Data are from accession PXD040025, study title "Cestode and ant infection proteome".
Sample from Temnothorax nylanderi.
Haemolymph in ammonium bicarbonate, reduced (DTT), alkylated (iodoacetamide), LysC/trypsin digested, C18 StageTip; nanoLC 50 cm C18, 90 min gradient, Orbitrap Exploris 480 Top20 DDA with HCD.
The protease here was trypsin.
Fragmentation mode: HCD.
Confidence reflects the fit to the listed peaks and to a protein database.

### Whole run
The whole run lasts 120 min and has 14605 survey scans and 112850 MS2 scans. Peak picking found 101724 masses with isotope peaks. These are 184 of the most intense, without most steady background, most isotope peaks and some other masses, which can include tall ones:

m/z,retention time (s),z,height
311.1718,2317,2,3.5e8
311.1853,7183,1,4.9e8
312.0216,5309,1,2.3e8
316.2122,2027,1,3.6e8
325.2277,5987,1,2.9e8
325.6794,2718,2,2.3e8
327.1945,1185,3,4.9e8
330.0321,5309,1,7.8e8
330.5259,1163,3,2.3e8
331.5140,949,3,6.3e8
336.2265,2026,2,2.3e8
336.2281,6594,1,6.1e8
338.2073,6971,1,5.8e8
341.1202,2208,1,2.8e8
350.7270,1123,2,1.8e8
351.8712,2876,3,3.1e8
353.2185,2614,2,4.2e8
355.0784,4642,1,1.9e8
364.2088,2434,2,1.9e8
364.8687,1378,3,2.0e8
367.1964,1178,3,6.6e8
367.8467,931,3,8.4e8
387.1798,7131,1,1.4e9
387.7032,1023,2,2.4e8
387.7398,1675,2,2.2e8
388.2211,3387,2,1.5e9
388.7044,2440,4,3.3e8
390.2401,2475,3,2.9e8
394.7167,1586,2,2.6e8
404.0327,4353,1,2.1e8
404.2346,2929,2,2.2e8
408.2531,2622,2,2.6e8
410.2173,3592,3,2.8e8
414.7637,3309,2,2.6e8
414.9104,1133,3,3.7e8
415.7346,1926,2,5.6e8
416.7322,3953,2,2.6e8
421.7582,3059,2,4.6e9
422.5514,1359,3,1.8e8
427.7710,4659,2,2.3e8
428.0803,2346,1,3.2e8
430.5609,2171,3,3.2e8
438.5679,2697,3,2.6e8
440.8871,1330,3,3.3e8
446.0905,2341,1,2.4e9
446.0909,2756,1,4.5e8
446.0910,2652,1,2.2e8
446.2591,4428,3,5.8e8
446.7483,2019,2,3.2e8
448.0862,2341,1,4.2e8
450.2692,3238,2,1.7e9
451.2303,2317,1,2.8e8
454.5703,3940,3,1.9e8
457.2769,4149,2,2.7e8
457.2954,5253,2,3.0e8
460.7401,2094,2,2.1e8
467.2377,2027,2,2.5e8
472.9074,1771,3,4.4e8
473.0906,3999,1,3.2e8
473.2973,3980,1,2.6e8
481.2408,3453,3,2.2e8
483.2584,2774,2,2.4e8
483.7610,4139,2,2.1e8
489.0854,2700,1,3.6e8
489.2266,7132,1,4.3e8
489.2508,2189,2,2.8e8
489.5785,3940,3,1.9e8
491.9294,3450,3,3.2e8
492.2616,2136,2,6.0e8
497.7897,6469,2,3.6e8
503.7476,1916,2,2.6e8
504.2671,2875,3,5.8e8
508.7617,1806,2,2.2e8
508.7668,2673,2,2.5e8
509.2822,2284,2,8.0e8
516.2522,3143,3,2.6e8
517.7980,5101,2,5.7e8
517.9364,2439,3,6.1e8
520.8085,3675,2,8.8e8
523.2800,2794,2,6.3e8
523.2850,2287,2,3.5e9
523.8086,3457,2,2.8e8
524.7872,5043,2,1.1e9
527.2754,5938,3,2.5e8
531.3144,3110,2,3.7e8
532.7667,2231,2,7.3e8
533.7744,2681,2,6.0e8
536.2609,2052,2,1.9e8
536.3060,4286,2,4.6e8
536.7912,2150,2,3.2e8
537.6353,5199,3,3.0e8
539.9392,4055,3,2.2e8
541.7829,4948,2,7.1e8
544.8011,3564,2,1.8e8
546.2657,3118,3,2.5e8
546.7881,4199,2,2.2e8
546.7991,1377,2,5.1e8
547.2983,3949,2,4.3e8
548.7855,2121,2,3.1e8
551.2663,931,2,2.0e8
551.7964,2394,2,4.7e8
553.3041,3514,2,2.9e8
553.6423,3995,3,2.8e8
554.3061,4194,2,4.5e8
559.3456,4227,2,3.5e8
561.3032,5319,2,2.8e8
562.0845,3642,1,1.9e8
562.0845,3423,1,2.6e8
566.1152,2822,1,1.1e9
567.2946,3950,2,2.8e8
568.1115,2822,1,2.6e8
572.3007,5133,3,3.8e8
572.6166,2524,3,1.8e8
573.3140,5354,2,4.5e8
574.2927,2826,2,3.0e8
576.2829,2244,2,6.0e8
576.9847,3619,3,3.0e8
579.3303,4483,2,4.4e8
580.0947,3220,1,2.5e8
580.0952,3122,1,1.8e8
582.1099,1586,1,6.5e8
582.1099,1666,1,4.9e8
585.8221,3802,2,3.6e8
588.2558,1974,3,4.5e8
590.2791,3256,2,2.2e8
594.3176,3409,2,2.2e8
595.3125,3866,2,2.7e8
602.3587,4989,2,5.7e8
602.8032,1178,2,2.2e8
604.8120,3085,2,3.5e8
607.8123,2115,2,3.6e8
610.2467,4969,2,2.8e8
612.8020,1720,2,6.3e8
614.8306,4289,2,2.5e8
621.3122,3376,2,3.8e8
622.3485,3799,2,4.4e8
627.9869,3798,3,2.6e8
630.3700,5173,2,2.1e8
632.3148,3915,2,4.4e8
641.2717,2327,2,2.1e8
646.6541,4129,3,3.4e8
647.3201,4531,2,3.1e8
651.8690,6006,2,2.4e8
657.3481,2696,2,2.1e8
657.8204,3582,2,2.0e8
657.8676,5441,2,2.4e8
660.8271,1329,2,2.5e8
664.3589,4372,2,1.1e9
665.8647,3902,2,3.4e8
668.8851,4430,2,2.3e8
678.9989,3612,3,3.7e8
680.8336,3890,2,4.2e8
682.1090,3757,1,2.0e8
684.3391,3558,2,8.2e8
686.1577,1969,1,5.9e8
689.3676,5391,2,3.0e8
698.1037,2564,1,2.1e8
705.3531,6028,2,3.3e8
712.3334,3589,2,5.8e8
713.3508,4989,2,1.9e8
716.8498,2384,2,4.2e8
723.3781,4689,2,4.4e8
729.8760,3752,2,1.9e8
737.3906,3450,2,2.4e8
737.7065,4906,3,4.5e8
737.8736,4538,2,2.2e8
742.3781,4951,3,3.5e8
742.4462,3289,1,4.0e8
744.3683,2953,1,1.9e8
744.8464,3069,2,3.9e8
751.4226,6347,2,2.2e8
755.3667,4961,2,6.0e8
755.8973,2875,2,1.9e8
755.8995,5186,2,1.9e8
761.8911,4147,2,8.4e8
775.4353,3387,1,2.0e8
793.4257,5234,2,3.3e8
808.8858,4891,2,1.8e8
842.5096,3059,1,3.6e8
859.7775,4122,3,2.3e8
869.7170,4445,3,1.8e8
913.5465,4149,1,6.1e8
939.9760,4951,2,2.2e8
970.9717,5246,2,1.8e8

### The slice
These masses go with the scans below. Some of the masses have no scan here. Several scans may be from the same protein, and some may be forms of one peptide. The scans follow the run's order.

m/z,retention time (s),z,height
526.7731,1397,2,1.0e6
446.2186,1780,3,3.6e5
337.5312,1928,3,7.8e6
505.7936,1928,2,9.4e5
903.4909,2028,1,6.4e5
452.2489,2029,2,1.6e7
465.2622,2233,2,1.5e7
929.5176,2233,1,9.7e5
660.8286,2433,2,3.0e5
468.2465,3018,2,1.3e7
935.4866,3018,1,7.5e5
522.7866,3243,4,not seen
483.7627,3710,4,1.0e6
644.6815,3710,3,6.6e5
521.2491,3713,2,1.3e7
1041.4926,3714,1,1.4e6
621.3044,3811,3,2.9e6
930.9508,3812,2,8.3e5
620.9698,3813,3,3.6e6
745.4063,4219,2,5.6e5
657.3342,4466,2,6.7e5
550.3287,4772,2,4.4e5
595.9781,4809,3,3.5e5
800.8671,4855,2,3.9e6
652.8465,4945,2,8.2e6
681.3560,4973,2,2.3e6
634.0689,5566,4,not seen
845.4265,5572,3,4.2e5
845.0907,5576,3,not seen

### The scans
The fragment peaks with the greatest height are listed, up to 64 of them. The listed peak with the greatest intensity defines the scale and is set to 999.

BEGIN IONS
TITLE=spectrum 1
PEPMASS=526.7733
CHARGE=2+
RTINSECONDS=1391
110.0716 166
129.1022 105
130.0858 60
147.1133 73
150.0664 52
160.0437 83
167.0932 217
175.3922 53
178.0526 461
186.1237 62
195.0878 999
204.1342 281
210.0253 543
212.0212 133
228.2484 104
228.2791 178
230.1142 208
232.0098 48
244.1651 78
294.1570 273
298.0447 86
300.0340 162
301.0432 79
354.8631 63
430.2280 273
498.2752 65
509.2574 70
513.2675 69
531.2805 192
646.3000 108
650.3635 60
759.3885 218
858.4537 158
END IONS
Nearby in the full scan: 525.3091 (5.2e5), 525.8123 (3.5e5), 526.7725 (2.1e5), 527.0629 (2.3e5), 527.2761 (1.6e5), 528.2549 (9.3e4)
Fragment ions:
mz,ion
195.0878,b2
204.1342,y2
294.1570,b3
430.2280,y4
759.3885,y7
167.0932,a2
531.2805,y5
110.0716,immonium H
858.4537,y8
646.3000,y6
129.1022,y1-H2O
147.1133,y1
513.2675,y5-H2O
186.1237,y2-H2O
130.0858,y1-NH3
Leading candidate: GHVIDTPEGK
Est. probability: 99%
Other candidates: nothing close
Protein: Alpha-1,4 glucan phosphorylase (LOC112461106, A0A6J1QHX1, Temnothorax curvispinosus)

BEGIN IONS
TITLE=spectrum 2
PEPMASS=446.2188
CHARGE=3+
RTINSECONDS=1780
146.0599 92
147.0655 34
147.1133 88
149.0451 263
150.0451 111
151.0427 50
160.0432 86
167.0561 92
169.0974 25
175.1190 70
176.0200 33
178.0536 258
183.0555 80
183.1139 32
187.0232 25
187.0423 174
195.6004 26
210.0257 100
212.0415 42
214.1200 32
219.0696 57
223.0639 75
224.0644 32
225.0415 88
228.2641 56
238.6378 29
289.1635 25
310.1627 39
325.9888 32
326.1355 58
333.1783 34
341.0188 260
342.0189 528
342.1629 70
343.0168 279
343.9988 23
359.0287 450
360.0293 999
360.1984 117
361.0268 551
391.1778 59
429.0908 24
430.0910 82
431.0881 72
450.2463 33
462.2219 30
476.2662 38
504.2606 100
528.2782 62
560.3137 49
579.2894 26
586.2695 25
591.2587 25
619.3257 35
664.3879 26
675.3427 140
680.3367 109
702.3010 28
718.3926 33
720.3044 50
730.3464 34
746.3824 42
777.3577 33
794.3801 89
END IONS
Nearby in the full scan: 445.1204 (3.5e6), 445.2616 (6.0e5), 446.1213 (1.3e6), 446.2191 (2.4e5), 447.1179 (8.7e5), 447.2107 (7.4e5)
Fragment ions:
mz,ion
504.2606,b4
147.1133,y1
391.1778,b3
720.3044,y6
746.3824,b6
476.2662,a4
333.1783,y3
718.3926,a6
462.2219,y4
702.3010,y6-H2O
591.2587,y5
Leading candidate: RM[Oxidation]SLIEEEGEK
Est. probability: 90%
Other candidates: nothing close
Protein: Alpha-1,4 glucan phosphorylase (LOC112461106, A0A6J1QHX1, Temnothorax curvispinosus)

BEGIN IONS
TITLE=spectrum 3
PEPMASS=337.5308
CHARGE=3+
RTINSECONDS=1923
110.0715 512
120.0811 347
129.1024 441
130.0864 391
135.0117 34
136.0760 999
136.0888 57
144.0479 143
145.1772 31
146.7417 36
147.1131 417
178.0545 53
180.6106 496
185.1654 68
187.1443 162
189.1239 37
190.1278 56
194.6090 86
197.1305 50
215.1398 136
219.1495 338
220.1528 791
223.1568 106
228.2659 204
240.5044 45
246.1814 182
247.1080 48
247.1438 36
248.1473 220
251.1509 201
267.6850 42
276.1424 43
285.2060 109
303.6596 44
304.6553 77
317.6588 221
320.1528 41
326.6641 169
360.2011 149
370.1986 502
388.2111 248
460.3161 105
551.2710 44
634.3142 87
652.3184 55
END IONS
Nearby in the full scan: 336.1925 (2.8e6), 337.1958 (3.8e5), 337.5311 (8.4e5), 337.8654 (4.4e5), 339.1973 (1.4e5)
Fragment ions:
mz,ion
136.0760,immonium Y
110.0715,immonium H
370.1986,b3-H2O
129.1024,y1-H2O
147.1131,y1
130.0864,y1-NH3
388.2111,b3
317.6588,b5-H2O 2+
251.1509,b2
246.1814,y2
326.6641,b5 2+
187.1443,TL-CO internal
215.1398,TL internal
223.1568,a2
460.3161,y4
634.3142,b5-H2O
194.6090,b3 2+
652.3184,b5
197.1305,TL-H2O internal
551.2710,b4
276.1424,b4 2+
Leading candidate: HLHYTLVK
Est. probability: 99%
Other candidates: nothing close
Protein: Alpha-1,4 glucan phosphorylase (LOC112461106, A0A6J1QHX1, Temnothorax curvispinosus)

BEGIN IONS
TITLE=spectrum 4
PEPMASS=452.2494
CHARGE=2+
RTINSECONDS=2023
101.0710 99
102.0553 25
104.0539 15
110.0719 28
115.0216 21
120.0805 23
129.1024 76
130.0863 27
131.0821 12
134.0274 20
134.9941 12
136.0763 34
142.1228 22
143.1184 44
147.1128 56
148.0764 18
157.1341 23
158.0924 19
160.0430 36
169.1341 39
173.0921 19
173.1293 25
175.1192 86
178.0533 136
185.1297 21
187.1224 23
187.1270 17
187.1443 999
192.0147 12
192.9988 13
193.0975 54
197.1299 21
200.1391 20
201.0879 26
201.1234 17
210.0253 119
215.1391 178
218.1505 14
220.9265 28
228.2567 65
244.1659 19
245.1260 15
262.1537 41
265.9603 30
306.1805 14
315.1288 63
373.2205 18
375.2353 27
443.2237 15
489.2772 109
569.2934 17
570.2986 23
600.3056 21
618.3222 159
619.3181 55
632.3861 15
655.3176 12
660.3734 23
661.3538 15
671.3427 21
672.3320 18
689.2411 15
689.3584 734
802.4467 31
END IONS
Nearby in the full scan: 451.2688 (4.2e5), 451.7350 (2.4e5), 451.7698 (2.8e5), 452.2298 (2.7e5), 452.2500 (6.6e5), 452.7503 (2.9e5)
Fragment ions:
mz,ion
187.1443,a2
689.3584,y6
215.1391,b2
618.3222,y5
489.2772,y4
175.1192,y1
315.1288,AEN internal
262.1537,y2
802.4467,y7
375.2353,y3
201.0879,AE internal
102.0553,immonium E
173.1293,IS-CO internal
157.1341,LA-CO internal
600.3056,y5-H2O
671.3427,y6-H2O
185.1297,LA internal
197.1299,b2-H2O
173.0921,AE-CO internal
158.0924,y1-NH3
672.3320,y6-NH3
201.1234,IS internal
245.1260,y2-NH3
Leading candidate: TLAENISR
Est. probability: 99%
Other candidates: nothing close
Protein: Alpha-1,4 glucan phosphorylase (LOC112461106, A0A6J1QHX1, Temnothorax curvispinosus)

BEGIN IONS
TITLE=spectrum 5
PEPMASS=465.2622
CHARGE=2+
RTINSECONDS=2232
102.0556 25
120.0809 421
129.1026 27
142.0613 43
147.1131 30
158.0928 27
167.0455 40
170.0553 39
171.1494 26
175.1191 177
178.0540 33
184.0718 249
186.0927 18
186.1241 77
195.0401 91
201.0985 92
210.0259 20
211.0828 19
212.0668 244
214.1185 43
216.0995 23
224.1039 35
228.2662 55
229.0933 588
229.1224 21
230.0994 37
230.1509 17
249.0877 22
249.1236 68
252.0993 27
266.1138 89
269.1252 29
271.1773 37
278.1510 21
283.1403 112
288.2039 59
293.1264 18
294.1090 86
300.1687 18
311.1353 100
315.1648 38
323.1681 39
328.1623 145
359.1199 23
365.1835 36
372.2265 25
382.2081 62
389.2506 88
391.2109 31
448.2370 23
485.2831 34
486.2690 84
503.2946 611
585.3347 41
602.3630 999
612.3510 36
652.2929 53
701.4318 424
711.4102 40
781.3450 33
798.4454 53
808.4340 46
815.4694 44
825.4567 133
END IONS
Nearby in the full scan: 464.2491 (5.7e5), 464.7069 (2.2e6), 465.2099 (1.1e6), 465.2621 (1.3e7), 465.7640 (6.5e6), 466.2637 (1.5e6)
Fragment ions:
mz,ion
602.3630,y5
503.2946,y4
229.0933,b2
701.4318,y6
212.0668,b2-NH3
175.1191,y1
328.1623,b3
311.1353,b3-NH3
201.0985,a2
389.2506,y3
486.2690,y4-NH3
186.1241,NV-CO internal
288.2039,y2
798.4454,y7-NH3
815.4694,y7
214.1185,NV internal
585.3347,y5-NH3
315.1648,VNT internal
230.0994,b2 isotope
271.1773,y2-NH3
485.2831,y4-H2O
158.0928,y1-NH3
372.2265,y3-NH3
216.0995,NT internal
211.0828,b2-H2O
300.1687,a3
Leading candidate: NNVVNTLR
Est. probability: 99%
Other candidates: nothing close
Protein: Alpha-1,4 glucan phosphorylase (LOC112461106, A0A6J1QHX1, Temnothorax curvispinosus)

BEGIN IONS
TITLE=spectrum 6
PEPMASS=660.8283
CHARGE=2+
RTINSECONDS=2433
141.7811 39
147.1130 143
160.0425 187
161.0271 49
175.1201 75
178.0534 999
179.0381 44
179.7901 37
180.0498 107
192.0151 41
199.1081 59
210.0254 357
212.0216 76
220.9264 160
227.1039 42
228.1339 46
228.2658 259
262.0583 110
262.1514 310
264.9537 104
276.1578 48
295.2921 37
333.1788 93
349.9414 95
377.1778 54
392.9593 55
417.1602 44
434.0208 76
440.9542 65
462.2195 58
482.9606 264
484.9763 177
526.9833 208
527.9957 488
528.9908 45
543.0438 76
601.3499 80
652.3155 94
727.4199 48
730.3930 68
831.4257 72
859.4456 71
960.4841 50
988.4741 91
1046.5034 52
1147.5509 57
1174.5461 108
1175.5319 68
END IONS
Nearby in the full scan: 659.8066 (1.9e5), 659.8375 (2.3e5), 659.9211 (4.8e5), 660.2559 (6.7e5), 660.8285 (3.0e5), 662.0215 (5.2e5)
Against scan 2, the neutral mass is about 15.99 Da lighter. Shared peaks include scan 2's y1, y3 and y4. Shifted by that mass: that scan's b6 to 730.3930.
Fragment ions:
mz,ion
147.1130,y1
1174.5461,b10
652.3155,precursor-NH3 2+
333.1788,y3
988.4741,b8
601.3499,b5
859.4456,b7
730.3930,b6
462.2195,y4
960.4841,a8
276.1578,y2
Leading candidate: RMSLIEEEGEK
Est. probability: 90%
Other candidates: nothing close
Protein: Alpha-1,4 glucan phosphorylase (LOC112461106, A0A6J1QHX1, Temnothorax curvispinosus)

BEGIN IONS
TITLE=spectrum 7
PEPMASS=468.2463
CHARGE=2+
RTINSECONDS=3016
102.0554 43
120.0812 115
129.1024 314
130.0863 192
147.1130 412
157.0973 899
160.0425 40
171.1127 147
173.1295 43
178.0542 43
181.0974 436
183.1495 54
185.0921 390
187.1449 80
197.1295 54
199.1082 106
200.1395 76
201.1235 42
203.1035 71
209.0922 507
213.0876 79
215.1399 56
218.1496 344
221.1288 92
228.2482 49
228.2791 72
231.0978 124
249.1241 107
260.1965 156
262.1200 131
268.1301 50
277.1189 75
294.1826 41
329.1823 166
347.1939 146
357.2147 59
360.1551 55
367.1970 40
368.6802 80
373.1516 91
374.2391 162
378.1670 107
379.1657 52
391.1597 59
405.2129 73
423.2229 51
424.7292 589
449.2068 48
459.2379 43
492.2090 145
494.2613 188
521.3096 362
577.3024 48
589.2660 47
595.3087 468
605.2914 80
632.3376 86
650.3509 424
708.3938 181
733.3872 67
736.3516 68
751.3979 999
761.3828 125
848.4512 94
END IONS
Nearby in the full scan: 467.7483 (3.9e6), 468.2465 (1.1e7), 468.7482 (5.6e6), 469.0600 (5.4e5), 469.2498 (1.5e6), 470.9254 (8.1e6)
Fragment ions:
mz,ion
751.3979,y6
157.0973,a2
424.7292,y7 2+
181.0974,PT-H2O internal
650.3509,y5
147.1130,y1
185.0921,b2
521.3096,y4
129.1024,y1-H2O
130.0863,y1-NH3
374.2391,y3
260.1965,y2
171.1127,PT-CO internal
492.2090,TEFN internal
262.1200,FN internal
231.0978,TE internal
120.0812,immonium F
249.1241,EF-CO internal
378.1670,TEF internal
199.1082,PT internal
848.4512,y7
373.1516,EFN-H2O internal
632.3376,y5-H2O
213.0876,TE-H2O internal
277.1189,EF internal
203.1035,TE-CO internal
733.3872,y6-H2O
391.1597,EFN internal
357.2147,y3-NH3
360.1551,TEF-H2O internal
268.1301,b3-H2O
589.2660,PTEFN internal
459.2379,precursor-H2O 2+
102.0554,immonium E
367.1970,y6-H2O 2+
Leading candidate: SPTEFNLK
Est. probability: 99%
Other candidates: nothing close
Protein: Alpha-1,4 glucan phosphorylase (LOC112461106, A0A6J1QHX1, Temnothorax curvispinosus)

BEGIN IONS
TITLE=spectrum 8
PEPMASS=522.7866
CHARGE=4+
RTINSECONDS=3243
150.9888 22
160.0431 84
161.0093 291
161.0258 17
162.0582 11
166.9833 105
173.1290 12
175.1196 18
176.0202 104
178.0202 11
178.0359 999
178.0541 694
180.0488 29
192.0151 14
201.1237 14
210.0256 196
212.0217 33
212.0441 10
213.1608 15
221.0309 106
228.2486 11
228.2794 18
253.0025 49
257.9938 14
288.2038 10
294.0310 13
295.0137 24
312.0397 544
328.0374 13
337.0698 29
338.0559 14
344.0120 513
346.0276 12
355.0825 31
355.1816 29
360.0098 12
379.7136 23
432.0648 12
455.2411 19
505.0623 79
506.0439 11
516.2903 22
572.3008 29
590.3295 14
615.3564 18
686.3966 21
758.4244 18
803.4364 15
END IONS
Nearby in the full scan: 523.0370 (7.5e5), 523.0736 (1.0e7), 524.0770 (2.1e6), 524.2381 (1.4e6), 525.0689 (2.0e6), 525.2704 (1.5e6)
Fragment ions:
mz,ion
572.3008,b5
355.1816,b6 2+
516.2903,y5
686.3966,y7
455.2411,b8 2+
175.1196,y1
615.3564,y6
590.3295,y12 2+
Leading candidate: RVNMAHLSIVGSHAVNGVAR
Est. probability: 90%
Other candidates: nothing close
Protein: Alpha-1,4 glucan phosphorylase (LOC112461106, A0A6J1QHX1, Temnothorax curvispinosus)

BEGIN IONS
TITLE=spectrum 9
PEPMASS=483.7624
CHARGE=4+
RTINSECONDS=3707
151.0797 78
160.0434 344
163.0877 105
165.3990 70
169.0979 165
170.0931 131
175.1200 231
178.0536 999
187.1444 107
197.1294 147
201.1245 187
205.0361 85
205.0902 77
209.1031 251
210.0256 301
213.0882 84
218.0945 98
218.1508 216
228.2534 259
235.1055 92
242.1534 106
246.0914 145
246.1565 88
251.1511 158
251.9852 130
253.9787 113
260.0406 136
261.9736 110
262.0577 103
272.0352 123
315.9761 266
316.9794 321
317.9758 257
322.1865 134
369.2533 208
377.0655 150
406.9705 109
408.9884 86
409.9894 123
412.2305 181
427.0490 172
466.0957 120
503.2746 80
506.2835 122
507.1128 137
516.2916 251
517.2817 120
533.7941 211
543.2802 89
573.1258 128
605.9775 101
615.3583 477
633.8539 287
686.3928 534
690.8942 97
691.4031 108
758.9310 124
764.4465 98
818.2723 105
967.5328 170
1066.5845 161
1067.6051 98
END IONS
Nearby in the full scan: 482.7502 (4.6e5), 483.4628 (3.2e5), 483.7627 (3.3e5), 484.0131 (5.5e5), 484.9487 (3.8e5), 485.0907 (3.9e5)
Relative to scan 8, the neutral mass is about 156.10 Da lighter. The peaks in common include scan 8's y1, y5, y6 and y7.
Fragment ions:
mz,ion
686.3928,y7
615.3583,y6
633.8539,y13 2+
516.2916,y5
175.1200,y1
533.7941,y11 2+
412.2305,y8 2+
1066.5845,y11
322.1865,AHL internal
758.9310,y15 2+
506.2835,y15 3+
246.1565,y2
503.2746,b10-NH3 2+
Leading candidate: VNMAHLSIVGSHAVNGVAR
Est. probability: 99%
Other candidates: nothing close
Protein: Alpha-1,4 glucan phosphorylase (LOC112461106, A0A6J1QHX1, Temnothorax curvispinosus)

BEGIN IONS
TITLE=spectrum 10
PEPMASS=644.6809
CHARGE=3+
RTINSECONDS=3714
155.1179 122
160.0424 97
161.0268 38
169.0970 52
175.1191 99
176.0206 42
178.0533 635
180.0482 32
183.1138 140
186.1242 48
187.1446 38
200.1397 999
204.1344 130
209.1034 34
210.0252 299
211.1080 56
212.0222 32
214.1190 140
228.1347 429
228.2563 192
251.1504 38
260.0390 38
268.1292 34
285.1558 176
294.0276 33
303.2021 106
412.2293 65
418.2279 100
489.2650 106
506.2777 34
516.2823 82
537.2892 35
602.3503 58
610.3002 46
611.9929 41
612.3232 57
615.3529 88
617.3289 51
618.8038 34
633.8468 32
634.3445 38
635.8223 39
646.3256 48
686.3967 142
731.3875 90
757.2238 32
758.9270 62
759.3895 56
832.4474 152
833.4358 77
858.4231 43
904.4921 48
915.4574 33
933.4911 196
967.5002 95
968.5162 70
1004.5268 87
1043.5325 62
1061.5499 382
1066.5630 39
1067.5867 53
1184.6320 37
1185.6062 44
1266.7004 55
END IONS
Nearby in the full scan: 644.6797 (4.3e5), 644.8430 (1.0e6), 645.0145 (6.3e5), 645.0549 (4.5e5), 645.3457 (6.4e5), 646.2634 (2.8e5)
The same neutral mass as scan 9, at another charge and at about the same time. Recurring here: that scan's y1, y5, y6, y7, y8 2+, y11, y13 2+ and y15 2+.
Fragment ions:
mz,ion
686.3967,y7
214.1190,b2
175.1191,y1
967.5002,y10
615.3529,y6
1004.5268,b10-H2O
516.2823,y5
412.2293,y8 2+
758.9270,y15 2+
1266.7004,y13
186.1242,a2
1066.5630,y11
634.3445,y13 2+ isotope
268.1292,b5-H2O 2+
633.8468,y13 2+
Leading candidate: VNMAHLSIVGSHAVNGVAR
Est. probability: 98%
Other candidates: nothing close
Protein: Alpha-1,4 glucan phosphorylase (LOC112461106, A0A6J1QHX1, Temnothorax curvispinosus)
Apparently also in the isolation window: NLGATTELADVGK/2 at m/z 644.84, with y2 204.1344, b2 228.1347, b3 285.1558, y3 303.2021, y4 418.2279, y5 489.2650, y6 602.3503, y7 731.3875, y9 933.4911, y11 1061.5499

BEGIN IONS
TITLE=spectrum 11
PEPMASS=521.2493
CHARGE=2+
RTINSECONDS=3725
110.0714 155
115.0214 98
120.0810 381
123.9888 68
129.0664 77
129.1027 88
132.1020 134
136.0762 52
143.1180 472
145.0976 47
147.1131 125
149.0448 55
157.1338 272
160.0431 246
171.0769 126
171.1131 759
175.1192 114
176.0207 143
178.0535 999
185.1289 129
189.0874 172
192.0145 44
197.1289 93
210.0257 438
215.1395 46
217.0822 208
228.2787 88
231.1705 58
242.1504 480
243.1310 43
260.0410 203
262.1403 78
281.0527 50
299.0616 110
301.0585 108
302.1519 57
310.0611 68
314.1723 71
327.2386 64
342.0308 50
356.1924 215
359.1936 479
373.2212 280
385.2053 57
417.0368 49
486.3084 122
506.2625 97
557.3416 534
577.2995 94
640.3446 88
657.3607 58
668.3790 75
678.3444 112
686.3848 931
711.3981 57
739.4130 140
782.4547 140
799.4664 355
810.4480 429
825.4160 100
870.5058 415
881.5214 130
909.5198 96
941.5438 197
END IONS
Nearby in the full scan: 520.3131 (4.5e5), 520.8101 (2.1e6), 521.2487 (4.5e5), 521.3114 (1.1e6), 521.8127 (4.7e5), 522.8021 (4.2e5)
Fragment ions:
mz,ion
359.1936,y3
120.0810,immonium F
217.0822,b2
189.0874,a2
147.1131,y1
678.3444,y6
825.4160,y7
506.2625,y4
577.2995,y5
129.1027,y1-H2O
262.1403,y2
Leading candidate: TDFTAFPDK
Est. probability: 90%
Other candidates: nothing close
Protein: Alpha-1,4 glucan phosphorylase (LOC112461106, A0A6J1QHX1, Temnothorax curvispinosus)
Apparently also in the isolation window: VAAIEALPTR/2 at m/z 520.81, with b2 171.1131, y1 175.1192, b3 242.1504, y3 373.2212, y4 486.3084, y5 557.3416, y6 686.3848, y7 799.4664, y8 870.5058, y9 941.5438

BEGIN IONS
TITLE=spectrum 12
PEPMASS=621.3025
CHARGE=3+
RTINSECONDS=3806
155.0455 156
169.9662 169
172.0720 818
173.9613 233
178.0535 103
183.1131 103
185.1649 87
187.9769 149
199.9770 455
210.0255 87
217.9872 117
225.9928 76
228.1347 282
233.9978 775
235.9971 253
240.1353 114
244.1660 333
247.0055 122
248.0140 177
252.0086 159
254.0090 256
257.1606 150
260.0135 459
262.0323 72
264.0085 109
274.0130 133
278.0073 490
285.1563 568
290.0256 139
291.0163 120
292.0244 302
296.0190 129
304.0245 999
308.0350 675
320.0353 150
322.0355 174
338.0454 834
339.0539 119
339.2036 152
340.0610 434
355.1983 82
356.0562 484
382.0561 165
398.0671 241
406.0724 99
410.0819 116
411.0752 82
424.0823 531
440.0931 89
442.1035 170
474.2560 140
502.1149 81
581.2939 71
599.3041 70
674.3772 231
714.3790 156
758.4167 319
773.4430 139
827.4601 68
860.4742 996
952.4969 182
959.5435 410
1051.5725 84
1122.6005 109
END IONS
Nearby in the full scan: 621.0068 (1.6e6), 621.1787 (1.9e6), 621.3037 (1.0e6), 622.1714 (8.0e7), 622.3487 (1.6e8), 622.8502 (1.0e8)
Fragment ions:
mz,ion
714.3790,y6
599.3041,y5-H2O
827.4601,y7
Leading candidate: TC[Carbamidomethyl]GYTNHTVLPEALER with an M+1 precursor
Est. probability: 60%
Other candidates: nothing close
Protein: Alpha-1,4 glucan phosphorylase (LOC112461106, A0A6J1QHX1, Temnothorax curvispinosus), if the peptide is right

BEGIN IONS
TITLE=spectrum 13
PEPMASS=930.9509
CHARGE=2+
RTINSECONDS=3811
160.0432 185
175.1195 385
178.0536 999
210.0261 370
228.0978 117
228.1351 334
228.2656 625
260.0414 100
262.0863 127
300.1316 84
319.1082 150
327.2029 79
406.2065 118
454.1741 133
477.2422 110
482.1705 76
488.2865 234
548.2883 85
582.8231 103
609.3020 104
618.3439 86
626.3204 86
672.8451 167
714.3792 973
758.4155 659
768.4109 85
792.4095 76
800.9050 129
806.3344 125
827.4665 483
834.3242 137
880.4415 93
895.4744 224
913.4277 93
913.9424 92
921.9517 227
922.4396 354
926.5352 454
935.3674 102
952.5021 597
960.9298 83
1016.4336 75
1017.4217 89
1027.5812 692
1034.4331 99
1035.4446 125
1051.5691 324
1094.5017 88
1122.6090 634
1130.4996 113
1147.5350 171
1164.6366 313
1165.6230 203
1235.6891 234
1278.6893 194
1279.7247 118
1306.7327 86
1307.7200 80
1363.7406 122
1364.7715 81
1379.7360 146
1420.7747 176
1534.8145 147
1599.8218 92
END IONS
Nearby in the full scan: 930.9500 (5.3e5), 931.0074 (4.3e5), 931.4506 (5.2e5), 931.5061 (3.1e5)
Fragment ions:
mz,ion
714.3792,y6
1027.5812,y9
827.4665,y7
926.5352,y8
175.1195,y1
922.4396,precursor-NH3 2+
1164.6366,y10
488.2865,y4
921.9517,precursor-H2O 2+
1278.6893,y11
1147.5350,b10
319.1082,b3
1379.7360,y12
834.3242,b7
454.1741,a4
262.0863,b2
1035.4446,b9 isotope
1130.4996,b10-NH3
582.8231,y10 2+
935.3674,b8
1034.4331,b9
880.4415,y15 2+
1599.8218,y14
1017.4217,b9-NH3
482.1705,b4
1016.4336,b9-H2O
Leading candidate: TC[Carbamidomethyl]GYTNHTVLPEALER
Est. probability: 99%
Other candidates: nothing close
Protein: Alpha-1,4 glucan phosphorylase (LOC112461106, A0A6J1QHX1, Temnothorax curvispinosus)
Apparently also in the isolation window: LNVNGGAIAVGHPLAASGSR/2 at m/z 931.01, with b2 228.1351, b3 327.2029, y4 406.2065, y5 477.2422, y8 758.4155, y9 895.4744, y10 952.5021, y11 1051.5691, y12 1122.6090, y13 1235.6891, y14 1306.7327, y15 1363.7406, y16 1420.7747, y17 1534.8145

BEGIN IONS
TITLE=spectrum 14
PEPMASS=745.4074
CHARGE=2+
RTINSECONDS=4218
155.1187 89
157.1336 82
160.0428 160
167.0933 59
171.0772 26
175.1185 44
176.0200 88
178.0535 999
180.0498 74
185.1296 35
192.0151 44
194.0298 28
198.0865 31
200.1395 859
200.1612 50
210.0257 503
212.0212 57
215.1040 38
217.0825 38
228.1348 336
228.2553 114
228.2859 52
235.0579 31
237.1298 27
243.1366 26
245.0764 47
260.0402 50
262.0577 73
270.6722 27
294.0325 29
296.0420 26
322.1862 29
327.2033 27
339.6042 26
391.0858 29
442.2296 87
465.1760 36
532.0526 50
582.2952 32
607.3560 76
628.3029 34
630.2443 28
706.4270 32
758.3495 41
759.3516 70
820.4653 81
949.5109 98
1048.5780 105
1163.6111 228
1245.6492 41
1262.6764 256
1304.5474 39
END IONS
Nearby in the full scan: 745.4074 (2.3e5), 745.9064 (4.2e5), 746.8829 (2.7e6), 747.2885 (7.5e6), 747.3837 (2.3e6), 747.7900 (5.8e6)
Fragment ions:
mz,ion
200.1395,a2
228.1348,b2
1262.6764,y11
1163.6111,y10
1048.5780,y9
949.5109,y8
442.2296,b4
820.4653,y7
607.3560,y5
1245.6492,y11-NH3
215.1040,VD internal
706.4270,y6
327.2033,b3
Leading candidate: [Carbamidomethyl]-GIVDVENVANFKK
Est. probability: 65%
Other candidates: nothing close
Protein: Alpha-1,4 glucan phosphorylase (LOC112461106, A0A6J1QHX1, Temnothorax curvispinosus), if the peptide is right

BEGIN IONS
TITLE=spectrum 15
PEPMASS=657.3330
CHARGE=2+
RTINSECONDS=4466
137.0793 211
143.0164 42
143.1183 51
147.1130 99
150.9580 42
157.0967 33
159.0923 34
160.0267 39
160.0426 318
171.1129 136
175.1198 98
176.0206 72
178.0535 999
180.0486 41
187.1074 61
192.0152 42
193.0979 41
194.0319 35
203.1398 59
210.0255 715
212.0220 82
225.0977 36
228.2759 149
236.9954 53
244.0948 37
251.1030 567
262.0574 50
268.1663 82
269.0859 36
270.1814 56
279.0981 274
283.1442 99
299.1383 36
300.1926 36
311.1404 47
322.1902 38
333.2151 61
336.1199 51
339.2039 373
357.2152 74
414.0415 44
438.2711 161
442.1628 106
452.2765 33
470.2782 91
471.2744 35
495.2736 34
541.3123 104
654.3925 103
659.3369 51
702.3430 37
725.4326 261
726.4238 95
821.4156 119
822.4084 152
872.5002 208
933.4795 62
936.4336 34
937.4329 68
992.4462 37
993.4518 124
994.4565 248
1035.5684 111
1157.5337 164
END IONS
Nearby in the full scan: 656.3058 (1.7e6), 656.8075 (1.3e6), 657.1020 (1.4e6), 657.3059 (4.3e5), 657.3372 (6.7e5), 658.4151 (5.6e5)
Fragment ions:
mz,ion
251.1030,a2
279.0981,b2
725.4326,y7
872.5002,y8
1035.5684,y9
442.1628,b3
541.3123,y5
654.3925,y6
147.1130,y1
470.2782,y4
333.2151,y3
322.1902,LAH internal
Leading candidate: DYYFALAHSVK
Est. probability: 99%
Other candidates: nothing close
Protein: Alpha-1,4 glucan phosphorylase (LOC112461106, A0A6J1QHX1, Temnothorax curvispinosus)

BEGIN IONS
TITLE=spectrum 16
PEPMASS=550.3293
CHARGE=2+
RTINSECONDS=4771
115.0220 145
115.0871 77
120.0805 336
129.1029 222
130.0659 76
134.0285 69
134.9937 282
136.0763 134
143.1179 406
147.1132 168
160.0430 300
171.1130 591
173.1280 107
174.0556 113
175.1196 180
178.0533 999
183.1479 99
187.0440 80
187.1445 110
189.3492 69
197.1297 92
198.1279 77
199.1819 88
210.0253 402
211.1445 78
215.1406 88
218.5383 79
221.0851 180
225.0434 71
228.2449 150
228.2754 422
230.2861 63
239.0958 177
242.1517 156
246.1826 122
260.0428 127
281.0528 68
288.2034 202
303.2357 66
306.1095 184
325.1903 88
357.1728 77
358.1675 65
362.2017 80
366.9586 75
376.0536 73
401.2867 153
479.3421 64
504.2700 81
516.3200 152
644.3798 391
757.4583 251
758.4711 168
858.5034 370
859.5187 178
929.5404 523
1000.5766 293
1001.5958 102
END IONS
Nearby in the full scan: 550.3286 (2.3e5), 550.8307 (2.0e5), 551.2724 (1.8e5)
Fragment ions:
mz,ion
171.1130,b2
929.5404,y8
143.1179,a2
644.3798,y5
858.5034,y7
1000.5766,y9
757.4583,y6
288.2034,y2
175.1196,y1
242.1517,b3
401.2867,y3
516.3200,y4
325.1903,b4-H2O
Leading candidate: VAATLQDIIR
Est. probability: 99%
Other candidates: nothing close
Protein: Alpha-1,4 glucan phosphorylase (LOC112461106, A0A6J1QHX1, Temnothorax curvispinosus)

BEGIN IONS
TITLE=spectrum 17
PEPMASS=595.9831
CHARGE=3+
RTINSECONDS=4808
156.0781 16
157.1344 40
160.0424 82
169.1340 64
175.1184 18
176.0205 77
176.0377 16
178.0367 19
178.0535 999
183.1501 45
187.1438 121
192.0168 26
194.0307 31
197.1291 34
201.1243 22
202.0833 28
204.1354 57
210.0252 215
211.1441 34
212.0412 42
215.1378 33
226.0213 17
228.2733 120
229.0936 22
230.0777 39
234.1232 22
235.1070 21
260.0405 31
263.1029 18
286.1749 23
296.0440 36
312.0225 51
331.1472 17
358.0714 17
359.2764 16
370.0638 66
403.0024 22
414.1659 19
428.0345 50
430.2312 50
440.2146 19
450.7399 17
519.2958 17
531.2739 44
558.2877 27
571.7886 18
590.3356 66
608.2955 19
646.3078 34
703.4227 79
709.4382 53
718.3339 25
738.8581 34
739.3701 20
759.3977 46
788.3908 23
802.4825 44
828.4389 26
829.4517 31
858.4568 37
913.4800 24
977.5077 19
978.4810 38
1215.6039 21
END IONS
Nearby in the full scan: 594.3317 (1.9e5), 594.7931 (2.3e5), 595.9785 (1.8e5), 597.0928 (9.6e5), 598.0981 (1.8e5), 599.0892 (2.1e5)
Compared with scan 1, the neutral mass is about 733.40 Da heavier. Shared peaks include that scan's y2, y4, y5, y6, y7 and y8.
Fragment ions:
mz,ion
204.1354,y2
430.2312,y4
759.3977,y7
183.1501,a2
531.2739,y5
978.4810,y9-NH3
858.4568,y8
646.3078,y6
211.1441,b2
738.8581,y13 2+
788.3908,y14 2+
1215.6039,y11
977.5077,y9-H2O
608.2955,y11 2+
Leading candidate: LPVNFYGHVIDTPEGK
Est. probability: 90%
Other candidates: nothing close
Protein: Alpha-1,4 glucan phosphorylase (LOC112461106, A0A6J1QHX1, Temnothorax curvispinosus)

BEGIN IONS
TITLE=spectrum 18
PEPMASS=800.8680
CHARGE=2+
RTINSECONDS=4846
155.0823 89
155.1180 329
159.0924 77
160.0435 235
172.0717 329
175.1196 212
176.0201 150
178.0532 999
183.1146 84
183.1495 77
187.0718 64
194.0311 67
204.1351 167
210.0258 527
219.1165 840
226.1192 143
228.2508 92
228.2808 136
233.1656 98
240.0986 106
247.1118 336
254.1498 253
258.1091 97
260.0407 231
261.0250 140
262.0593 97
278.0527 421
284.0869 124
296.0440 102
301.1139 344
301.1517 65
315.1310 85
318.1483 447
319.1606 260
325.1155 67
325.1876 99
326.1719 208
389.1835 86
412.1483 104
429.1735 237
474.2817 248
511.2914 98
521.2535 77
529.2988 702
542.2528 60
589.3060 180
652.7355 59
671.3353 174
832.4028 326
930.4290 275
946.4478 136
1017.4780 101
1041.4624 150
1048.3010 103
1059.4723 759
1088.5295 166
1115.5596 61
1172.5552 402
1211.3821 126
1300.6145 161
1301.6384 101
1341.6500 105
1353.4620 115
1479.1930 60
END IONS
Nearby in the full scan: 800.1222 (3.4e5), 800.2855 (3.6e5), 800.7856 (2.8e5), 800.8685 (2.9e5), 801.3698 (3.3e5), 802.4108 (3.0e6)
Fragment ions:
mz,ion
1059.4723,y8
1172.5552,y9
301.1139,b3
172.0717,b2
930.4290,y7
474.2817,y3
429.1735,b4
175.1196,y1
589.3060,y4
1300.6145,y10
1041.4624,y8-H2O
284.0869,b3-NH3
412.1483,b4-NH3
315.1310,GEQ internal
159.0924,immonium W
542.2528,b5
Leading candidate: NGEQIEEPDDWLR
Est. probability: 99%
Other candidates: nothing close
Protein: Alpha-1,4 glucan phosphorylase (LOC112461106, A0A6J1QHX1, Temnothorax curvispinosus)

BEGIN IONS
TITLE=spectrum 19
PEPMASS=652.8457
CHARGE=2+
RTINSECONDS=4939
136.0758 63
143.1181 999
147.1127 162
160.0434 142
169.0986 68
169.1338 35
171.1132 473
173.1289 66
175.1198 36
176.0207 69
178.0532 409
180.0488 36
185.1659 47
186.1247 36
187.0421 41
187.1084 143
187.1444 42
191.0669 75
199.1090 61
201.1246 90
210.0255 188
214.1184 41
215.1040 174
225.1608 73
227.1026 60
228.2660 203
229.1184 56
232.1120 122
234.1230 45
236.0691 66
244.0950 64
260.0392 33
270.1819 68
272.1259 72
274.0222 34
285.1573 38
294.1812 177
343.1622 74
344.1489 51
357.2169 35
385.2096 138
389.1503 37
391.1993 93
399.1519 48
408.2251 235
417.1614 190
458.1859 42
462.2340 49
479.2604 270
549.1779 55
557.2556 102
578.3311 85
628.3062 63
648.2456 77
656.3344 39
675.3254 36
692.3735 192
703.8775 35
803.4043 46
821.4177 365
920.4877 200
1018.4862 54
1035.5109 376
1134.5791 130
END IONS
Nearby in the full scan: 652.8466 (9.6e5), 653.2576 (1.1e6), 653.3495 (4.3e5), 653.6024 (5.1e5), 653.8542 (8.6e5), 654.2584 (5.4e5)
Fragment ions:
mz,ion
143.1181,a2
171.1132,b2
1035.5109,y9
821.4177,y7
479.2604,y4
408.2251,y3
920.4877,y8
692.3735,y6
294.1812,y2
215.1040,VD internal
147.1127,y1
187.1084,VD-CO internal
385.2096,b4
1134.5791,y10
391.1993,y3-NH3
201.1246,VE-CO internal
578.3311,y5
343.1622,VEN internal
270.1819,b3
244.0950,EN internal
229.1184,VE internal
1018.4862,y9-NH3
344.1489,DVE internal
462.2340,y4-NH3
803.4043,y7-H2O
458.1859,DVEN internal
214.1184,NV internal
285.1573,NVA internal
186.1247,NV-CO internal
357.2169,a4
Leading candidate: GIVDVENVANFK
Est. probability: 99%
Other candidates: nothing close
Protein: Alpha-1,4 glucan phosphorylase (LOC112461106, A0A6J1QHX1, Temnothorax curvispinosus)

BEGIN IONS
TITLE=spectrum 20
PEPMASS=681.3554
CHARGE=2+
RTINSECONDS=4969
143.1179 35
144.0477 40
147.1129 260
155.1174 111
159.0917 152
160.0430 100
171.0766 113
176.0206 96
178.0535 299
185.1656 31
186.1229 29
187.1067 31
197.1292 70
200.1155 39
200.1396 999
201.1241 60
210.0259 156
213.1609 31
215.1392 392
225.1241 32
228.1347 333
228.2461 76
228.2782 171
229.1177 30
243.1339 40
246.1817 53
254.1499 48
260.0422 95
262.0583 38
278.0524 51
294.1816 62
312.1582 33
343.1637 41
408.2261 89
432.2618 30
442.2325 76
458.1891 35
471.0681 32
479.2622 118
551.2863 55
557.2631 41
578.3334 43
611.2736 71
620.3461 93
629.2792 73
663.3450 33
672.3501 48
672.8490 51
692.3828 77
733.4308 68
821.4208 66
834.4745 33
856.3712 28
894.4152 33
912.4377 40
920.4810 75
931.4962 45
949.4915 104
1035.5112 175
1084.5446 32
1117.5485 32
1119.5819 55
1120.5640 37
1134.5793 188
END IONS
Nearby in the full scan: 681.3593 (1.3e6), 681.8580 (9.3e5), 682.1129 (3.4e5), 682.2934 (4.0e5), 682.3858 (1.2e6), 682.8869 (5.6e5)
Relative to scan 19, this peptide measures about 57.02 Da heavier. Recurring here: that scan's y3, y4, y5, y6, y7, y8, y9 and y10. Moved by the same mass: that scan's b2 to 228.1347, b4 to 442.2325.
Fragment ions:
mz,ion
200.1396,a2
228.1347,b2
147.1129,y1
1134.5793,y10
1035.5112,y9
479.2622,y4
408.2261,y3
692.3828,y6
442.2325,b4
920.4810,y8
821.4208,y7
294.1816,y2
201.1241,VE-CO internal
672.8490,precursor-NH3 2+
672.3501,precursor-H2O 2+
578.3334,y5
343.1637,VEN internal
458.1891,DVEN internal
1117.5485,y10-NH3
213.1609,IV internal
185.1656,IV-CO internal
229.1177,VE internal
Leading candidate: [Carbamidomethyl]-GIVDVENVANFK
Est. probability: 70%
Other candidates: nothing close
Protein: Alpha-1,4 glucan phosphorylase (LOC112461106, A0A6J1QHX1, Temnothorax curvispinosus), if the peptide is right

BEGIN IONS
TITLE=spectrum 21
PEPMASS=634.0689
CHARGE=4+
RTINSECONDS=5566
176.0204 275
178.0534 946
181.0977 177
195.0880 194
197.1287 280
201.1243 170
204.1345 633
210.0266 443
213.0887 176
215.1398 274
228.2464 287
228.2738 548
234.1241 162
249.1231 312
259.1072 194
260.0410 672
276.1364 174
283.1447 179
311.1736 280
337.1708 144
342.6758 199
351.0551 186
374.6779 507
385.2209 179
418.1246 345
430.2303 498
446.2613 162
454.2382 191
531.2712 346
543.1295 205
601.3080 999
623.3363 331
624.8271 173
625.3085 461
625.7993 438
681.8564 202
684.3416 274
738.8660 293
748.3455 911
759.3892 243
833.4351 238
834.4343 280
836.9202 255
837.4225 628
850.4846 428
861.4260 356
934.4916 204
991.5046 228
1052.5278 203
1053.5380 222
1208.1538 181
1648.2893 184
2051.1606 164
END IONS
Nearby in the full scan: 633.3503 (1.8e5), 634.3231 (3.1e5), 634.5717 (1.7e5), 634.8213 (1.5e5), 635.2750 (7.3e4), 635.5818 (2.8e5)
Relative to scan 17, this peptide measures about 747.32 Da heavier. Shared peaks include scan 17's y2, y4, y5, y7 and y13 2+.
Fragment ions:
mz,ion
601.3080,b5
748.3455,b6
204.1345,y2
374.6779,b6 2+
430.2303,y4
861.4260,b7
531.2712,y5
738.8660,y13 2+
311.1736,PVN internal
836.9202,y15 2+
759.3892,y7
833.4351,a7
1053.5380,y10 isotope
1052.5278,y10
454.2382,b4
Leading candidate: ARPEFM[Oxidation]LPVNFYGHVIDTPEGK
Est. probability: 90%
Other candidates: nothing close
Protein: Alpha-1,4 glucan phosphorylase (LOC112461106, A0A6J1QHX1, Temnothorax curvispinosus)

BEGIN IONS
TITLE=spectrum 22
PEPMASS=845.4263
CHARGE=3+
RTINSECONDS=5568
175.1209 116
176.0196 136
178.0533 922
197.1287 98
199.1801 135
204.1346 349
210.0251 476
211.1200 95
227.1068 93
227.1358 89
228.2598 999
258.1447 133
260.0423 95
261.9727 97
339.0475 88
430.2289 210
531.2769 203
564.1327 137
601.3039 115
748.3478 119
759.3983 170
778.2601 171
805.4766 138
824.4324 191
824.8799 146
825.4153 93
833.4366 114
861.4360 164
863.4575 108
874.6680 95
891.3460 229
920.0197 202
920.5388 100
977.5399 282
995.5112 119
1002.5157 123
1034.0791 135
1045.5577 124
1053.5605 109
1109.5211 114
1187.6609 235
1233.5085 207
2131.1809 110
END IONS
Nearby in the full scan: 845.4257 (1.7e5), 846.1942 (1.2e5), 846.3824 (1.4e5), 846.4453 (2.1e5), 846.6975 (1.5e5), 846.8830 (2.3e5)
Fragment ions:
mz,ion
204.1346,y2
430.2289,y4
531.2769,y5
759.3983,y7
861.4360,b7
995.5112,y9
748.3478,b6
601.3039,b5
833.4366,a7
211.1200,b2-NH3
Leading candidate: ARPEFM[Oxidation]LPVNFYGHVIDTPEGK with an M+1 precursor
Est. probability: 90%
Other candidates: nothing close
Protein: Alpha-1,4 glucan phosphorylase (LOC112461106, A0A6J1QHX1, Temnothorax curvispinosus)

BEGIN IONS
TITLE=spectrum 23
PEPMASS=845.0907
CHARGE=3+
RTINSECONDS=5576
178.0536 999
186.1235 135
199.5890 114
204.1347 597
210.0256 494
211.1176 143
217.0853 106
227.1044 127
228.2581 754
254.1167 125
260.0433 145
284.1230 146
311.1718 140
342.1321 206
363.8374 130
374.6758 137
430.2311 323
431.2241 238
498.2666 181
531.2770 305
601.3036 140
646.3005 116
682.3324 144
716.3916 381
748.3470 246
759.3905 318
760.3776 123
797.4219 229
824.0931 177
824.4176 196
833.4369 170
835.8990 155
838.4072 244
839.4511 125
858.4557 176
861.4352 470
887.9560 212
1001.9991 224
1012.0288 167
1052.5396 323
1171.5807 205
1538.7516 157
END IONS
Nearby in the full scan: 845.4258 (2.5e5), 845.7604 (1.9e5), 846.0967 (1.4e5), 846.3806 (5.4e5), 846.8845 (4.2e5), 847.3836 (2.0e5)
Same neutral mass as scan 21, in a different charge state and at about the same time. Recurring here: scan 21's b6, b6 2+, b7, y2, y4, y5, y7 and y10.
Fragment ions:
mz,ion
204.1347,y2
861.4352,b7
430.2311,y4
1052.5396,y10
759.3905,y7
531.2770,y5
748.3470,b6
838.4072,b14 2+
431.2241,b7 2+
1001.9991,b17 2+
887.9560,b15 2+
1171.5807,b10
498.2666,y9 2+
858.4557,y8
833.4369,a7
1538.7516,b13
284.1230,PEG internal
211.1176,b2-NH3
601.3036,b5
311.1718,PVN internal
374.6758,b6 2+
186.1235,y2-H2O
227.1044,PE internal
646.3005,y6
Leading candidate: ARPEFM[Oxidation]LPVNFYGHVIDTPEGK
Est. probability: 99%
Other candidates: nothing close
Protein: Alpha-1,4 glucan phosphorylase (LOC112461106, A0A6J1QHX1, Temnothorax curvispinosus)

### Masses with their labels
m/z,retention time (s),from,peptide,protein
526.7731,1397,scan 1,GHVIDTPEGK,"Alpha-1,4 glucan phosphorylase (A0A6J1QHX1)"
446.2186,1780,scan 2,RM[Oxidation]SLIEEEGEK,"Alpha-1,4 glucan phosphorylase (A0A6J1QHX1)"
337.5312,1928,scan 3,HLHYTLVK,"Alpha-1,4 glucan phosphorylase (A0A6J1QHX1)"
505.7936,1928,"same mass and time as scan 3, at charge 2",HLHYTLVK,"Alpha-1,4 glucan phosphorylase (A0A6J1QHX1)"
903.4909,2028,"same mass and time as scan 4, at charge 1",TLAENISR,"Alpha-1,4 glucan phosphorylase (A0A6J1QHX1)"
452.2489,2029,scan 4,TLAENISR,"Alpha-1,4 glucan phosphorylase (A0A6J1QHX1)"
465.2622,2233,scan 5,NNVVNTLR,"Alpha-1,4 glucan phosphorylase (A0A6J1QHX1)"
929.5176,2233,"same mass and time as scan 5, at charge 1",NNVVNTLR,"Alpha-1,4 glucan phosphorylase (A0A6J1QHX1)"
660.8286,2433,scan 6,RMSLIEEEGEK,"Alpha-1,4 glucan phosphorylase (A0A6J1QHX1)"
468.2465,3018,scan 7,SPTEFNLK,"Alpha-1,4 glucan phosphorylase (A0A6J1QHX1)"
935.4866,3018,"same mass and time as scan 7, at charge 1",SPTEFNLK,"Alpha-1,4 glucan phosphorylase (A0A6J1QHX1)"
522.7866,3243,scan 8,RVNMAHLSIVGSHAVNGVAR,"Alpha-1,4 glucan phosphorylase (A0A6J1QHX1)"
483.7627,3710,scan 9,VNMAHLSIVGSHAVNGVAR,"Alpha-1,4 glucan phosphorylase (A0A6J1QHX1)"
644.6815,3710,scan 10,VNMAHLSIVGSHAVNGVAR,"Alpha-1,4 glucan phosphorylase (A0A6J1QHX1)"
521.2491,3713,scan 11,TDFTAFPDK,"Alpha-1,4 glucan phosphorylase (A0A6J1QHX1)"
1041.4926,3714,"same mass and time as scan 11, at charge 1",TDFTAFPDK,"Alpha-1,4 glucan phosphorylase (A0A6J1QHX1)"
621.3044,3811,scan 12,TC[Carbamidomethyl]GYTNHTVLPEALER with an M+1 precursor (uncertain),"Alpha-1,4 glucan phosphorylase (A0A6J1QHX1), if the peptide is right"
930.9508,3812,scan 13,TC[Carbamidomethyl]GYTNHTVLPEALER,"Alpha-1,4 glucan phosphorylase (A0A6J1QHX1)"
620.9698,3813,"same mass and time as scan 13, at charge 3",TC[Carbamidomethyl]GYTNHTVLPEALER,"Alpha-1,4 glucan phosphorylase (A0A6J1QHX1)"
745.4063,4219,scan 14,[Carbamidomethyl]-GIVDVENVANFKK (uncertain),"Alpha-1,4 glucan phosphorylase (A0A6J1QHX1), if the peptide is right"
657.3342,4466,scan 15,DYYFALAHSVK,"Alpha-1,4 glucan phosphorylase (A0A6J1QHX1)"
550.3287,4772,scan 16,VAATLQDIIR,"Alpha-1,4 glucan phosphorylase (A0A6J1QHX1)"
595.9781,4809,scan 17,LPVNFYGHVIDTPEGK,"Alpha-1,4 glucan phosphorylase (A0A6J1QHX1)"
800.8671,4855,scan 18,NGEQIEEPDDWLR,"Alpha-1,4 glucan phosphorylase (A0A6J1QHX1)"
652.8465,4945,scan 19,GIVDVENVANFK,"Alpha-1,4 glucan phosphorylase (A0A6J1QHX1)"
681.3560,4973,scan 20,[Carbamidomethyl]-GIVDVENVANFK (uncertain),"Alpha-1,4 glucan phosphorylase (A0A6J1QHX1), if the peptide is right"
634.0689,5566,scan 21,ARPEFM[Oxidation]LPVNFYGHVIDTPEGK,"Alpha-1,4 glucan phosphorylase (A0A6J1QHX1)"
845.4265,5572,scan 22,ARPEFM[Oxidation]LPVNFYGHVIDTPEGK with an M+1 precursor,"Alpha-1,4 glucan phosphorylase (A0A6J1QHX1)"
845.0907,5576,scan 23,ARPEFM[Oxidation]LPVNFYGHVIDTPEGK,"Alpha-1,4 glucan phosphorylase (A0A6J1QHX1)"

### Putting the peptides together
- Scans 1, 2, 3, 4, 5, 6, 7, 8, 9, 10, 11, 13, 15, 16, 17, 18, 19, 21, 22 and 23: 16 peptides of Alpha-1,4 glucan phosphorylase (LOC112461106, A0A6J1QHX1, Temnothorax curvispinosus). These scans cover residues 18-29, 35-42, 51-61, 173-185, 193-214, 236-243, 249-256, 271-278, 301-310, 325-333, 372-387 and 428-458 of its 844 residues. Scans 12, 14 and 20 may belong here too.